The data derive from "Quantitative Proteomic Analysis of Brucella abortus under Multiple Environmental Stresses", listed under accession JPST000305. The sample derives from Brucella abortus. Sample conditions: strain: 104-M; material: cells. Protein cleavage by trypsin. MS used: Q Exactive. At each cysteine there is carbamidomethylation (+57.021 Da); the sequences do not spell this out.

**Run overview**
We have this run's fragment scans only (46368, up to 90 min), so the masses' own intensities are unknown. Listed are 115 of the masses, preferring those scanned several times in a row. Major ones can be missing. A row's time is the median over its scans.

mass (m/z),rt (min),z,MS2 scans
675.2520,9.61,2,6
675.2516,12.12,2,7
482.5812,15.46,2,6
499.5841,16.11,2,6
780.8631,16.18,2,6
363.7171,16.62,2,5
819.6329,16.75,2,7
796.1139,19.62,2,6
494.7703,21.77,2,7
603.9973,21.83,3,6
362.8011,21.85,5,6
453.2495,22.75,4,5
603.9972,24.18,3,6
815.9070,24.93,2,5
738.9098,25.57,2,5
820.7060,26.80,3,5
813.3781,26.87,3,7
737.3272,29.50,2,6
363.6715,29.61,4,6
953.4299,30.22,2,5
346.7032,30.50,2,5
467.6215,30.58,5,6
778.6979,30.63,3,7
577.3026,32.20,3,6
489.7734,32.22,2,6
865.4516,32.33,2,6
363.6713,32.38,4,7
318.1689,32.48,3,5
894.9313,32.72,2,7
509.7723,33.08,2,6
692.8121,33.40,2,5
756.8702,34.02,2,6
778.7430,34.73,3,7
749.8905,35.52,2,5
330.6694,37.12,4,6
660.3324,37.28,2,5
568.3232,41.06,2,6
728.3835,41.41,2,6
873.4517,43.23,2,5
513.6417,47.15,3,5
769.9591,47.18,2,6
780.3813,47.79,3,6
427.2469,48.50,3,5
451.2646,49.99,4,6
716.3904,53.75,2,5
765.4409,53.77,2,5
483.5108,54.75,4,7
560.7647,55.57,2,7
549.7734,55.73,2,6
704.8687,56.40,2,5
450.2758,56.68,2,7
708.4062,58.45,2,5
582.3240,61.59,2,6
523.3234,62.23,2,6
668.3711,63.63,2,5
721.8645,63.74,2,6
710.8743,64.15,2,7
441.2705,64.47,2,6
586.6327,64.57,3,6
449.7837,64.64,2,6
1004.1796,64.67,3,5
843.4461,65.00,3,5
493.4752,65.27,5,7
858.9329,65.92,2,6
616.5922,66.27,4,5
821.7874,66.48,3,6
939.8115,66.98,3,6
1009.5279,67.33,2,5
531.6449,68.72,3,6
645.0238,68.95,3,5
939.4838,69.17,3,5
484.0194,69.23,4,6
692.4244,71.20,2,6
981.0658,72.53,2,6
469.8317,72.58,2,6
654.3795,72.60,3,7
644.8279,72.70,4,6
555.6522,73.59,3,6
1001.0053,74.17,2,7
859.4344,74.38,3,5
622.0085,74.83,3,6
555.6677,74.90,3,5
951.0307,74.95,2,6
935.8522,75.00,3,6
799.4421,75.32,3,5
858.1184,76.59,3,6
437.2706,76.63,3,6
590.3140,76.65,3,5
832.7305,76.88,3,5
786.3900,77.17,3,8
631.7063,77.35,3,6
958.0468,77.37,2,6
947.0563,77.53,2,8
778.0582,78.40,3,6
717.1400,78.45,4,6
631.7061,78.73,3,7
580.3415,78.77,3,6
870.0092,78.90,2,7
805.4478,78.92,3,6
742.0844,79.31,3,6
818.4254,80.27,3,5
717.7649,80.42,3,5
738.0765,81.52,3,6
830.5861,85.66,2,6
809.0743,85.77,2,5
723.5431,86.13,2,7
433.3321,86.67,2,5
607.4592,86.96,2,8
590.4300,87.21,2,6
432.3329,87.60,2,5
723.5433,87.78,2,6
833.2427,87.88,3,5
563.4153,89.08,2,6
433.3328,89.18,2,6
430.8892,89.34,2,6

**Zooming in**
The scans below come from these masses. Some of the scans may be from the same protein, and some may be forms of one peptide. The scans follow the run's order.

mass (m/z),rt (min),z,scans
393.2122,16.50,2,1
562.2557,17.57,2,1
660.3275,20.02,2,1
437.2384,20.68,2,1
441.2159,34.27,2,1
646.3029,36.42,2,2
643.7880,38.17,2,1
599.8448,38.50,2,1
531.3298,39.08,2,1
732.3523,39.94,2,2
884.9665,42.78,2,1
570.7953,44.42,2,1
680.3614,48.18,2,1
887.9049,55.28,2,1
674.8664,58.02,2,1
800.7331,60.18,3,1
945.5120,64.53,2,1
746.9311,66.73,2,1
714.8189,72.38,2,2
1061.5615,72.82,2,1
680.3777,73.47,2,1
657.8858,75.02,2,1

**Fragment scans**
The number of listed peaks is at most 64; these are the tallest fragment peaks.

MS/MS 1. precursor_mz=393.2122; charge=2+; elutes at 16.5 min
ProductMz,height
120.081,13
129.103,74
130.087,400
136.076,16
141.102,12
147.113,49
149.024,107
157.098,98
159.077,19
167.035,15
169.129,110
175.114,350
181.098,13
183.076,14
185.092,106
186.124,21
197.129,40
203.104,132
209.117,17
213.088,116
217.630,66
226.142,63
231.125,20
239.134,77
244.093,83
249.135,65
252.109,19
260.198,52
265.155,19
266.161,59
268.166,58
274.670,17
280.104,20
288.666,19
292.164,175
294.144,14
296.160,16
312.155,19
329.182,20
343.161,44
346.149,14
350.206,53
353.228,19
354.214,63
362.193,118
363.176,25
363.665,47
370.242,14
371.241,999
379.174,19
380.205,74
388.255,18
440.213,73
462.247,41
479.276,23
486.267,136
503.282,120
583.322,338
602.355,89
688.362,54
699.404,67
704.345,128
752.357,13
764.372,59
Marked peaks: 185.092 [b2-H2O], 203.104 [b2], 292.164 [y5++], 312.155 [int. DPV], 353.228 [y3-H2O], 354.214 [y3-NH3], 371.241 [y3], 486.267 [y4], 583.322 [y5]
Putative peptide: TTPDPVR, less likely

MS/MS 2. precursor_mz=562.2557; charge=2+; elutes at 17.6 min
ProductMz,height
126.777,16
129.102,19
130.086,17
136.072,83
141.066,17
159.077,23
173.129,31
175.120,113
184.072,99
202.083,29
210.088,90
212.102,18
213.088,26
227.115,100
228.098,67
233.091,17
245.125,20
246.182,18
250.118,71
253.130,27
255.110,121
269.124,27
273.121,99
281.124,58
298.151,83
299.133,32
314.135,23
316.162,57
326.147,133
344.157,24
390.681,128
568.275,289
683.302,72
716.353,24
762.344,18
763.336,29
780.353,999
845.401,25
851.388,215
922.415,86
Marked peaks: 141.066 [int. SA-H2O], 159.077 [int. SA], 175.120 [y1], 184.072 [b3-H2O], 202.083 [b3], 213.088 [int. PD], 245.125 [a4], 255.110 [b4-H2O], 273.121 [b4], 314.135 [int. PDT], 316.162 [a5], 326.147 [b5-H2O], 344.157 [b5], 390.681 [y6++], 568.275 [y4], 683.302 [y5], 762.344 [y6-H2O], 780.353 [y6], 851.388 [y7]
Putative peptide: GGSAAPDTYER, almost certain

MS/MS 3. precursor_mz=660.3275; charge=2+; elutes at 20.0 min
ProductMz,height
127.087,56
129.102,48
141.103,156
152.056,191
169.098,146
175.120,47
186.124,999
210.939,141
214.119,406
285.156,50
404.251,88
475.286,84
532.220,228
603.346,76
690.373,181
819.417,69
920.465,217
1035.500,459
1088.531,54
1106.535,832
Marked peaks: 129.102 [y1-H2O], 186.124 [a2], 214.119 [b2], 285.156 [b3], 404.251 [y4], 475.286 [y5], 603.346 [y7], 690.373 [y8], 819.417 [y9], 920.465 [y10], 1035.500 [y11], 1088.531 [y12-H2O], 1106.535 [y12]
Putative peptide: NVADTESGAATGVK, almost certain

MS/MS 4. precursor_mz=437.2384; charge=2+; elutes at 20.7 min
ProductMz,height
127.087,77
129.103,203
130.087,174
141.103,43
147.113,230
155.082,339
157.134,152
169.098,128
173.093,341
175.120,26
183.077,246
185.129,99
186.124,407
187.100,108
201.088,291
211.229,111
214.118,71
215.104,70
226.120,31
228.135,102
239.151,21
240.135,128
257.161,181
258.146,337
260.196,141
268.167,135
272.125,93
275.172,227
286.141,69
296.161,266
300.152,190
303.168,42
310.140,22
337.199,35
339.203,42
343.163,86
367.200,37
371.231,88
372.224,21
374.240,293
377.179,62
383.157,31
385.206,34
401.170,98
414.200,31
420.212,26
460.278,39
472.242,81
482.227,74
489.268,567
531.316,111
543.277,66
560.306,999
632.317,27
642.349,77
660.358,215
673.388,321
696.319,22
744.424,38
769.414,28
Marked peaks: 129.103 [y1-H2O], 130.087 [y1-NH3], 147.113 [y1], 157.134 [int. AL-CO], 173.093 [a2], 183.077 [b2-H2O], 185.129 [int. AL], 201.088 [b2], 215.104 [int. DV], 228.135 [int. VQ], 257.161 [y2-H2O], 258.146 [y2-NH3], 275.172 [y2], 286.141 [int. ADV], 296.161 [b3-H2O], 337.199 [y6++], 343.163 [int. DVQ], 367.200 [b4-H2O], 374.240 [y3], 385.206 [b4], 414.200 [int. ADVQ], 472.242 [y4-NH3], 482.227 [b5-H2O], 489.268 [y4], 543.277 [y5-NH3], 560.306 [y5], 673.388 [y6], 744.424 [y7]
Putative peptide: EALADVQK, almost certain

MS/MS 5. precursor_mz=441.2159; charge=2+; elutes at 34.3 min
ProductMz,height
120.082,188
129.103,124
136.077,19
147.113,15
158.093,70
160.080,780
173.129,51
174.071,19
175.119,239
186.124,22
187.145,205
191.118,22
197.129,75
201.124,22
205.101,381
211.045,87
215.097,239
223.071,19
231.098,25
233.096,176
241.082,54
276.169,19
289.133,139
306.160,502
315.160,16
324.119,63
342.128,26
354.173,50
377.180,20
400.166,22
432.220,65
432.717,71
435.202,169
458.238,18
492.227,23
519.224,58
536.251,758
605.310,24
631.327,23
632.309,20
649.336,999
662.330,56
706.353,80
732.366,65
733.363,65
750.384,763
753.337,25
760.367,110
Marked peaks: 158.093 [y1-NH3], 175.119 [y1], 205.101 [a2], 231.098 [int. TE], 233.096 [b2], 289.133 [y2-NH3], 306.160 [y2], 435.202 [y3], 519.224 [y4-NH3], 536.251 [y4], 631.327 [y5-H2O], 632.309 [y5-NH3], 649.336 [y5], 732.366 [y6-H2O], 733.363 [y6-NH3], 750.384 [y6]
Putative peptide: MTITEMR, almost certain

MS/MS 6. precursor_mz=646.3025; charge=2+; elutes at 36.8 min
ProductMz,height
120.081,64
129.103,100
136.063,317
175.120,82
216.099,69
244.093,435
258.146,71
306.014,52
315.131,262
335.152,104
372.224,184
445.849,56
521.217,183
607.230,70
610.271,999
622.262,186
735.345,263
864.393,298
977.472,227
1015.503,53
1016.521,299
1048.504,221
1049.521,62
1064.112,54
Marked peaks: 175.120 [y1], 216.099 [a2], 244.093 [b2], 315.131 [b3], 335.152 [y2], 521.217 [y4], 622.262 [y5], 735.345 [y6], 864.393 [y7], 977.472 [y8], 1048.504 [y9]
Putative peptide: NEALELTGECR, almost certain

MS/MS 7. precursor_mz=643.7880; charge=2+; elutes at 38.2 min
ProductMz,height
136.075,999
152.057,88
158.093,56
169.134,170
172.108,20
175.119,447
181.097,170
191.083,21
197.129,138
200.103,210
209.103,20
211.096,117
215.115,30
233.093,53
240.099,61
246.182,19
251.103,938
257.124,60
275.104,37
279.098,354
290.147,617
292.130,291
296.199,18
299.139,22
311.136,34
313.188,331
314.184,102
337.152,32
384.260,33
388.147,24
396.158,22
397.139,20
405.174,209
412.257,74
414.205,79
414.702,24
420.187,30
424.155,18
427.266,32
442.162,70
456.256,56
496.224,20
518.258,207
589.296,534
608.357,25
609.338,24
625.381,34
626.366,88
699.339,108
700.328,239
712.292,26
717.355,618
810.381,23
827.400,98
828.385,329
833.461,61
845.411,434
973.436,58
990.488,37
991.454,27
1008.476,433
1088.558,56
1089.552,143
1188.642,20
Marked peaks: 136.075 [Imm-Y], 158.093 [y1-NH3], 172.108 [int. QA-CO], 175.119 [y1], 200.103 [int. QA], 251.103 [a2], 257.124 [int. QQ], 279.098 [b2], 290.147 [y2], 292.130 [int. YQ], 313.188 [int. QAI], 388.147 [y3-NH3], 405.174 [y3], 414.205 [y7-H2O++], 414.702 [y7-NH3++], 420.187 [int. YQQ], 424.155 [b3-H2O], 442.162 [b3], 518.258 [y4], 589.296 [y5], 699.339 [y6-H2O], 700.328 [y6-NH3], 717.355 [y6], 827.400 [y7-H2O], 828.385 [y7-NH3], 845.411 [y7], 991.454 [y8-NH3], 1008.476 [y8]
Putative peptide: DYYQQAIDDR, almost certain

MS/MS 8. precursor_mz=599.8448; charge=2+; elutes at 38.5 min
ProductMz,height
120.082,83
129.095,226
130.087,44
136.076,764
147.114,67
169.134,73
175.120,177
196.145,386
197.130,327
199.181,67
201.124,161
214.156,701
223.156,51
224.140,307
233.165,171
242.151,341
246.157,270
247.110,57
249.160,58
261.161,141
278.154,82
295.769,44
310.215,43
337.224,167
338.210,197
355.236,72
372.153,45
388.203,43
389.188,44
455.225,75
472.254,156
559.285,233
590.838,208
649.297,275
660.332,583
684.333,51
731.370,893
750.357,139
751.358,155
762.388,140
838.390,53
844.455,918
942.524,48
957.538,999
Marked peaks: 175.120 [y1], 214.156 [a2], 224.140 [b2-H2O], 242.151 [b2], 246.157 [y2], 337.224 [b3-H2O], 338.210 [b3-NH3], 355.236 [b3], 455.225 [y4-NH3], 472.254 [y4], 559.285 [y5], 590.838 [p-H2O++], 660.332 [y6], 731.370 [y7], 844.455 [y8], 957.538 [y9]
Putative peptide: QIILATSPEAR, almost certain

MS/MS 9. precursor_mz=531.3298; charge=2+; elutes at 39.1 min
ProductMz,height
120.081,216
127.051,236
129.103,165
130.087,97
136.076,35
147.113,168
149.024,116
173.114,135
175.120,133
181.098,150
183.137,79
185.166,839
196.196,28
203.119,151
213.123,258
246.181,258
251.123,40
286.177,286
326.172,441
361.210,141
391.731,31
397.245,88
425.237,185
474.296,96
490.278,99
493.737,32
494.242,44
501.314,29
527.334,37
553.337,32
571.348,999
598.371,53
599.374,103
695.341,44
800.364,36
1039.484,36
Marked peaks: -
Putative peptide: no peptide assigned

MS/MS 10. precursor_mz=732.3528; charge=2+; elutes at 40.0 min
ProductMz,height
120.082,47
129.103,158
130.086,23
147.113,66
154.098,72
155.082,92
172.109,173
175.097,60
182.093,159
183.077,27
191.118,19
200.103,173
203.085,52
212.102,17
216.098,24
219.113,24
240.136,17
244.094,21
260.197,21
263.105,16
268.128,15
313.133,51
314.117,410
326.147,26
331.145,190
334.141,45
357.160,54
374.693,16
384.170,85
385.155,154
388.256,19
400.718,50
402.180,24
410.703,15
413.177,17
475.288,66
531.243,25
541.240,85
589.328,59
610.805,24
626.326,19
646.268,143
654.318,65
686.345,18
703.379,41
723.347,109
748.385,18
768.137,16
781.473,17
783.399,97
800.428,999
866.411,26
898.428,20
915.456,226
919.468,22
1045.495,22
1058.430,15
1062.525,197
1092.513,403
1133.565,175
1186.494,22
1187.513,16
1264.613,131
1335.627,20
Marked peaks: 120.082 [Imm-F], 129.103 [y1-H2O], 130.086 [y1-NH3], 147.113 [y1], 172.109 [a2], 182.093 [b2-H2O], 183.077 [b2-NH3], 191.118 [int. AF-CO], 200.103 [b2], 203.085 [int. AM], 212.102 [int. PN], 216.098 [int. SQ], 219.113 [int. AF], 260.197 [y2], 263.105 [int. FD], 313.133 [b3-H2O], 314.117 [b3-NH3], 326.147 [int. PNN], 331.145 [b3], 334.141 [int. AFD], 384.170 [b4-H2O], 385.155 [b4-NH3], 388.256 [y3], 400.718 [y7++], 402.180 [b4], 413.177 [int. PNNS], 475.288 [y4], 531.243 [b5-H2O], 541.240 [int. PNNSQ], 589.328 [y5], 646.268 [b6-H2O], 654.318 [int. PNNSQI], 686.345 [y6-NH3], 703.379 [y6], 723.347 [p-H2O++], 783.399 [y7-NH3], 800.428 [y7], 898.428 [y8-NH3], 915.456 [y8], 1045.495 [y9-NH3], 1058.430 [b10-H2O], 1062.525 [y9], 1133.565 [y10], 1186.494 [b11-H2O], 1264.613 [y11], 1335.627 [y12]
Putative peptide: QAMAFDPNNSQIK, almost certain

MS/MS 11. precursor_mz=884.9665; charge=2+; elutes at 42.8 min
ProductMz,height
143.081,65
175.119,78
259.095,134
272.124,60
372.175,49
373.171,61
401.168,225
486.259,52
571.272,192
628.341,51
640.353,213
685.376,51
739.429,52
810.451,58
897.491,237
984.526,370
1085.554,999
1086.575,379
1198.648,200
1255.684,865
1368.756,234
Marked peaks: 143.081 [b2], 175.119 [y1], 259.095 [int. EE], 272.124 [b3], 372.175 [int. EEL], 373.171 [a4], 401.168 [b4], 571.272 [b6], 628.341 [y12++], 640.353 [y5], 739.429 [y6], 810.451 [y7], 897.491 [y8], 984.526 [y9], 1085.554 [y10], 1198.648 [y11], 1255.684 [y12], 1368.756 [y13]
Putative peptide: AAEELGITSSAVSHQLR, almost certain

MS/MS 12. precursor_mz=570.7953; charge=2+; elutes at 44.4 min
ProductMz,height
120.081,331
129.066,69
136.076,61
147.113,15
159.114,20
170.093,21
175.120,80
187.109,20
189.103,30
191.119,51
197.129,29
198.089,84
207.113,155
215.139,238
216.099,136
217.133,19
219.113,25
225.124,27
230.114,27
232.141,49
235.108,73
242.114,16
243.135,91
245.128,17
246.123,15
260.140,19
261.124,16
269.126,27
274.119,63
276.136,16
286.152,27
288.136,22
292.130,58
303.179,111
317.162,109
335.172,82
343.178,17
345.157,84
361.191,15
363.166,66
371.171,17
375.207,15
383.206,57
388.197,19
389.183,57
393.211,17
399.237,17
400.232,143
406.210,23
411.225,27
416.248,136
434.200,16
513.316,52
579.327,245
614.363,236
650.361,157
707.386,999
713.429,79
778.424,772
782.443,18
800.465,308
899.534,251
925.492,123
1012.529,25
Marked peaks: 120.081 [Imm-F], 129.066 [b2], 136.076 [Imm-Y], 175.120 [y1], 191.119 [int. FA-CO], 198.089 [b3-H2O], 207.113 [int. SF-CO], 216.099 [b3], 219.113 [int. FA], 232.141 [y2], 235.108 [int. SF], 274.119 [int. GSF-H2O], 276.136 [int. FAG], 286.152 [y3-NH3], 292.130 [int. GSF], 303.179 [y3], 335.172 [a4], 345.157 [b4-H2O], 363.166 [b4], 399.237 [y4-NH3], 406.210 [a5], 434.200 [b5], 579.327 [y5], 650.361 [y6], 707.386 [y7], 778.424 [y8], 925.492 [y9], 1012.529 [y10]
Putative peptide: AGSFAGAYLAGR, almost certain

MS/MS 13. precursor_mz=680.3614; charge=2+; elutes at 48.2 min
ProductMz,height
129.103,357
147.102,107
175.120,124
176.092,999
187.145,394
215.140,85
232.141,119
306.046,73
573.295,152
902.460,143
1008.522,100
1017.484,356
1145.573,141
Marked peaks: 175.120 [y1], 187.145 [a2], 215.140 [b2], 232.141 [y2], 573.295 [y10++], 902.460 [y8], 1017.484 [y9], 1145.573 [y10]
Putative peptide: TLKDAEELLN(+0.98)GR, more likely than not

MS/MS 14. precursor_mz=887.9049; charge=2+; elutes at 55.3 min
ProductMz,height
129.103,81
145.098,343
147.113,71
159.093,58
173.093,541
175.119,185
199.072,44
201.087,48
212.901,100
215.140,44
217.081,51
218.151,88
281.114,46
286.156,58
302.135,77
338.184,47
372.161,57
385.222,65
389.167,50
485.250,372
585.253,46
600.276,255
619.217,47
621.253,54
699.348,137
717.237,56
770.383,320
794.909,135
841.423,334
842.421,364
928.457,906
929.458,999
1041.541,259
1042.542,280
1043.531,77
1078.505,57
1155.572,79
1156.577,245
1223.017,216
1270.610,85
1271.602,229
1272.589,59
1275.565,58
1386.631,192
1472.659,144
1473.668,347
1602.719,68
Marked peaks: 145.098 [a2], 173.093 [b2], 175.119 [y1], 199.072 [int. ES-H2O], 201.087 [int. AE], 217.081 [int. ES], 302.135 [b3], 338.184 [y2], 389.167 [b4], 485.250 [y3], 600.276 [y4], 619.217 [b6], 699.348 [y5], 770.383 [y6], 841.423 [y7], 842.421 [y7 iso1], 928.457 [y8], 929.458 [y8 iso1], 1041.541 [y9], 1042.542 [y9 iso1], 1155.572 [y10], 1156.577 [y10 iso1], 1270.610 [y11], 1271.602 [y11 iso1], 1472.659 [y13], 1473.668 [y13 iso1]
Putative peptide: TAESDDNLSAAVDFYR selected as M+1, almost certain

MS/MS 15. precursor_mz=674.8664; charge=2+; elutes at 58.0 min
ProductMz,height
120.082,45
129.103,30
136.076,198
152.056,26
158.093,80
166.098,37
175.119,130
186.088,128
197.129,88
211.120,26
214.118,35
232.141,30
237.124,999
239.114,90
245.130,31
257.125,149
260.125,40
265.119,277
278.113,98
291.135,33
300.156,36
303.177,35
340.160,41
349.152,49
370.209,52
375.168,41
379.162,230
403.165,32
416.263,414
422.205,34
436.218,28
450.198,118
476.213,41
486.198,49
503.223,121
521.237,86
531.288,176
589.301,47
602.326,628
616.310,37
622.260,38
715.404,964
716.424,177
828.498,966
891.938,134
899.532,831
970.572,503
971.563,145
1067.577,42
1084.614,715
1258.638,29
Marked peaks: 136.076 [Imm-Y], 158.093 [y1-NH3], 175.119 [y1], 186.088 [int. NA], 232.141 [y2], 237.124 [a2], 257.125 [int. NAA], 265.119 [b2], 278.113 [int. YN], 300.156 [int. IAD], 303.177 [y3], 349.152 [int. YNA], 370.209 [int. NAAL], 379.162 [b3], 416.263 [y4], 422.205 [a4], 450.198 [b4], 503.223 [b5-H2O], 521.237 [b5], 531.288 [y5], 602.326 [y6], 616.310 [b6-H2O], 715.404 [y7], 828.498 [y8], 899.532 [y9], 970.572 [y10], 1067.577 [y11-NH3], 1084.614 [y11]
Putative peptide: TYNAALIADLAGR, almost certain

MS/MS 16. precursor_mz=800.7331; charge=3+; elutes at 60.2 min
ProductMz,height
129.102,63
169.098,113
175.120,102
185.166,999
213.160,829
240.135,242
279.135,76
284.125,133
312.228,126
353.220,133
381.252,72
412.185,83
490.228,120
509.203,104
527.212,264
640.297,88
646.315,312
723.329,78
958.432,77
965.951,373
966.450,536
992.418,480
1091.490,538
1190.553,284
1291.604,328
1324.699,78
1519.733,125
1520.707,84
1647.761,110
Marked peaks: -
Putative peptide: no peptide assigned

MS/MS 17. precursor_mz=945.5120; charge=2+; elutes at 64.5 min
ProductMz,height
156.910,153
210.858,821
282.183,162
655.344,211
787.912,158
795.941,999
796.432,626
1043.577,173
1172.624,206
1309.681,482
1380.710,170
Marked peaks: 282.183 [int. ALP], 655.344 [y11++], 795.941 [y14++], 1043.577 [y9], 1172.624 [y10], 1309.681 [y11], 1380.710 [y12]
Putative peptide: DALPLAHELQNVTAIER, highly likely

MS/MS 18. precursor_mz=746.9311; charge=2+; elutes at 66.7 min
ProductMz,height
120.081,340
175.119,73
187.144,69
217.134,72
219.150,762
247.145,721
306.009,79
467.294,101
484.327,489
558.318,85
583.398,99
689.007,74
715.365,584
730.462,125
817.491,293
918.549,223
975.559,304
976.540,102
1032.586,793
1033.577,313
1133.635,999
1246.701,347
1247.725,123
Marked peaks: 120.081 [Imm-F], 175.119 [y1], 219.150 [a2], 247.145 [b2], 467.294 [y4-NH3], 484.327 [y4], 558.318 [y11-H2O++], 583.398 [y5], 730.462 [y6], 817.491 [y7], 918.549 [y8], 975.559 [y9], 1032.586 [y10], 1133.635 [y11], 1246.701 [y12]
Putative peptide: VFLTGGTSFVPVIR, almost certain

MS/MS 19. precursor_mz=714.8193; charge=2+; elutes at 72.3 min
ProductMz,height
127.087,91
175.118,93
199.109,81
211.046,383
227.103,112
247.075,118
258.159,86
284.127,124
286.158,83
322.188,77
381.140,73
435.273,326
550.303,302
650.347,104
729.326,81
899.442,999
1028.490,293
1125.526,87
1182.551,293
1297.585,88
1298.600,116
Marked peaks: 175.118 [y1], 199.109 [int. PE-CO], 227.103 [int. PE], 247.075 [b2], 284.127 [int. GPE], 322.188 [y2], 435.273 [y3], 550.303 [y4], 899.442 [y6], 1028.490 [y7], 1125.526 [y8], 1182.551 [y9], 1297.585 [y10], 1298.600 [y10 iso1]
Putative peptide: MDGPEWYDLFR, almost certain

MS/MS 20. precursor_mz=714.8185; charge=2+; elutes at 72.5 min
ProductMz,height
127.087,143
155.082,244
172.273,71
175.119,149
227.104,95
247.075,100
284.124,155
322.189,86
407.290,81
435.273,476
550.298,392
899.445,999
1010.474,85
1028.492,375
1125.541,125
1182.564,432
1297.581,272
The same precursor as scan 19 and at about the same time. Shared peaks include that scan's y2, y3, y4, y6, y7, y8, y9 and y10.
Marked peaks: 127.087 [int. GP-CO], 155.082 [int. GP], 175.119 [y1], 227.104 [int. PE], 247.075 [b2], 284.124 [int. GPE], 322.189 [y2], 435.273 [y3], 550.298 [y4], 899.445 [y6], 1010.474 [y7-H2O], 1028.492 [y7], 1125.541 [y8], 1182.564 [y9], 1297.581 [y10]
Putative peptide: MDGPEWYDLFR, almost certain

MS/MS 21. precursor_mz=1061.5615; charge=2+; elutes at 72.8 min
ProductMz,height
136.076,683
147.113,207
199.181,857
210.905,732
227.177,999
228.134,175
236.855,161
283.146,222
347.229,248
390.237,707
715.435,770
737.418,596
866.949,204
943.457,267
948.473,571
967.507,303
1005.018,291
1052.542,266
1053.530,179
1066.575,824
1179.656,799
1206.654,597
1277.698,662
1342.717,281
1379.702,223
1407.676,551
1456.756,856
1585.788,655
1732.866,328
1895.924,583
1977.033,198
Marked peaks: -
Putative peptide: not identified

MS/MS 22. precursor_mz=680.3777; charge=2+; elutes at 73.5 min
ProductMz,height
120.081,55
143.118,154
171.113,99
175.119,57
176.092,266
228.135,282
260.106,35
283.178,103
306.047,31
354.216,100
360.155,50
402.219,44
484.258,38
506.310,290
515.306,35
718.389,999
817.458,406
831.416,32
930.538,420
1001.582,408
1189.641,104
Marked peaks: 120.081 [Imm-F], 143.118 [a2], 171.113 [b2], 175.119 [y1], 228.135 [b3], 260.106 [int. GMA], 360.155 [int. PDF], 506.310 [y4], 718.389 [y6], 817.458 [y7], 930.538 [y8], 1001.582 [y9], 1189.641 [y11]
Putative peptide: GLGMALVPDFLAR, almost certain

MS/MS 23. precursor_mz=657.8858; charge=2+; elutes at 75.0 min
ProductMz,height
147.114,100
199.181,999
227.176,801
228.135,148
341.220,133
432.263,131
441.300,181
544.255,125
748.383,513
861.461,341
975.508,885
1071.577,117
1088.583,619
Marked peaks: 147.114 [y1], 199.181 [a2], 227.176 [b2], 228.135 [int. IN], 341.220 [int. LIN], 432.263 [y3], 748.383 [y6], 861.461 [y7], 975.508 [y8], 1071.577 [y9-NH3], 1088.583 [y9]
Putative peptide: LLINLMNAWVK, almost certain

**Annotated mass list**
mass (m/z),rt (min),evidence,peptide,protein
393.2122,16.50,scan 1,TTPDPVR (only a guess),"TPR domain protein (Q57EW3), if the peptide is right"
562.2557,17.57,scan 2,GGSAAPDTYER,TPR domain protein (Q57EW3)
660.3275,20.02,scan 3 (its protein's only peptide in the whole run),NVADTESGAATGVK,"Transcriptional regulator, GntR family (Q578T8) (rests on one peptide)"
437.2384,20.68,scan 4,EALADVQK,TPR domain protein (Q57EW3)
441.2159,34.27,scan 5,MTITEMR,TPR domain protein (Q57EW3)
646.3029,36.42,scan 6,NEALELTGECR,"Transcriptional regulator, LysR family (Q577F6)"
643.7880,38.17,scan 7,DYYQQAIDDR,TPR domain protein (Q57EW3)
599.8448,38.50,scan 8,QIILATSPEAR,"Transcriptional regulator, LysR family (Q577F6)"
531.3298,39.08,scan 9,no label,-
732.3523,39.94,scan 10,QAMAFDPNNSQIK,TPR domain protein (Q57EW3)
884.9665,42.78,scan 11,AAEELGITSSAVSHQLR,"Transcriptional regulator, LysR family (Q577F6)"
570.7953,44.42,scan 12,AGSFAGAYLAGR,TPR domain protein (Q57EW3)
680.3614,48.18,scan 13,TLKDAEELLN(+0.98)GR (uncertain),"TPR domain protein (Q57EW3), if the peptide is right"
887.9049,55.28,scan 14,TAESDDNLSAAVDFYR selected as M+1,TPR domain protein (Q57EW3)
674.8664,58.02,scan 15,TYNAALIADLAGR,TPR domain protein (Q57EW3)
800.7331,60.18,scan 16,no label,-
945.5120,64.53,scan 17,DALPLAHELQNVTAIER,TPR domain protein (Q57EW3)
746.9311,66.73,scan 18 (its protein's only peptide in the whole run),VFLTGGTSFVPVIR,"Heat shock protein, Hsp70 family (Q57EY5) (rests on one peptide)"
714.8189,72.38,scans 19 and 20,MDGPEWYDLFR,TPR domain protein (Q57EW3)
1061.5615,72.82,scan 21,no label,-
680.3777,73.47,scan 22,GLGMALVPDFLAR,"Transcriptional regulator, LysR family (Q577F6)"
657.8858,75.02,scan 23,LLINLMNAWVK,TPR domain protein (Q57EW3)

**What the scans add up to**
- Scans 2, 4, 5, 7, 10, 12, 14, 15, 17, 19, 20 and 23: 11 peptides of TPR domain protein (BruAb1_0425, Q57EW3). These scans cover residues 43-83, 98-114, 148-158, 166-197, 203-212, 214-224 and 257-263 of its 621 residues. Scans 1 and 13 may belong here too.
- Scans 6, 8, 11 and 22: 4 peptides of Transcriptional regulator, LysR family (BruAb2_0835, Q577F6). These scans cover residues 23-39, 183-193, 229-241 and 283-293 of its 295 residues.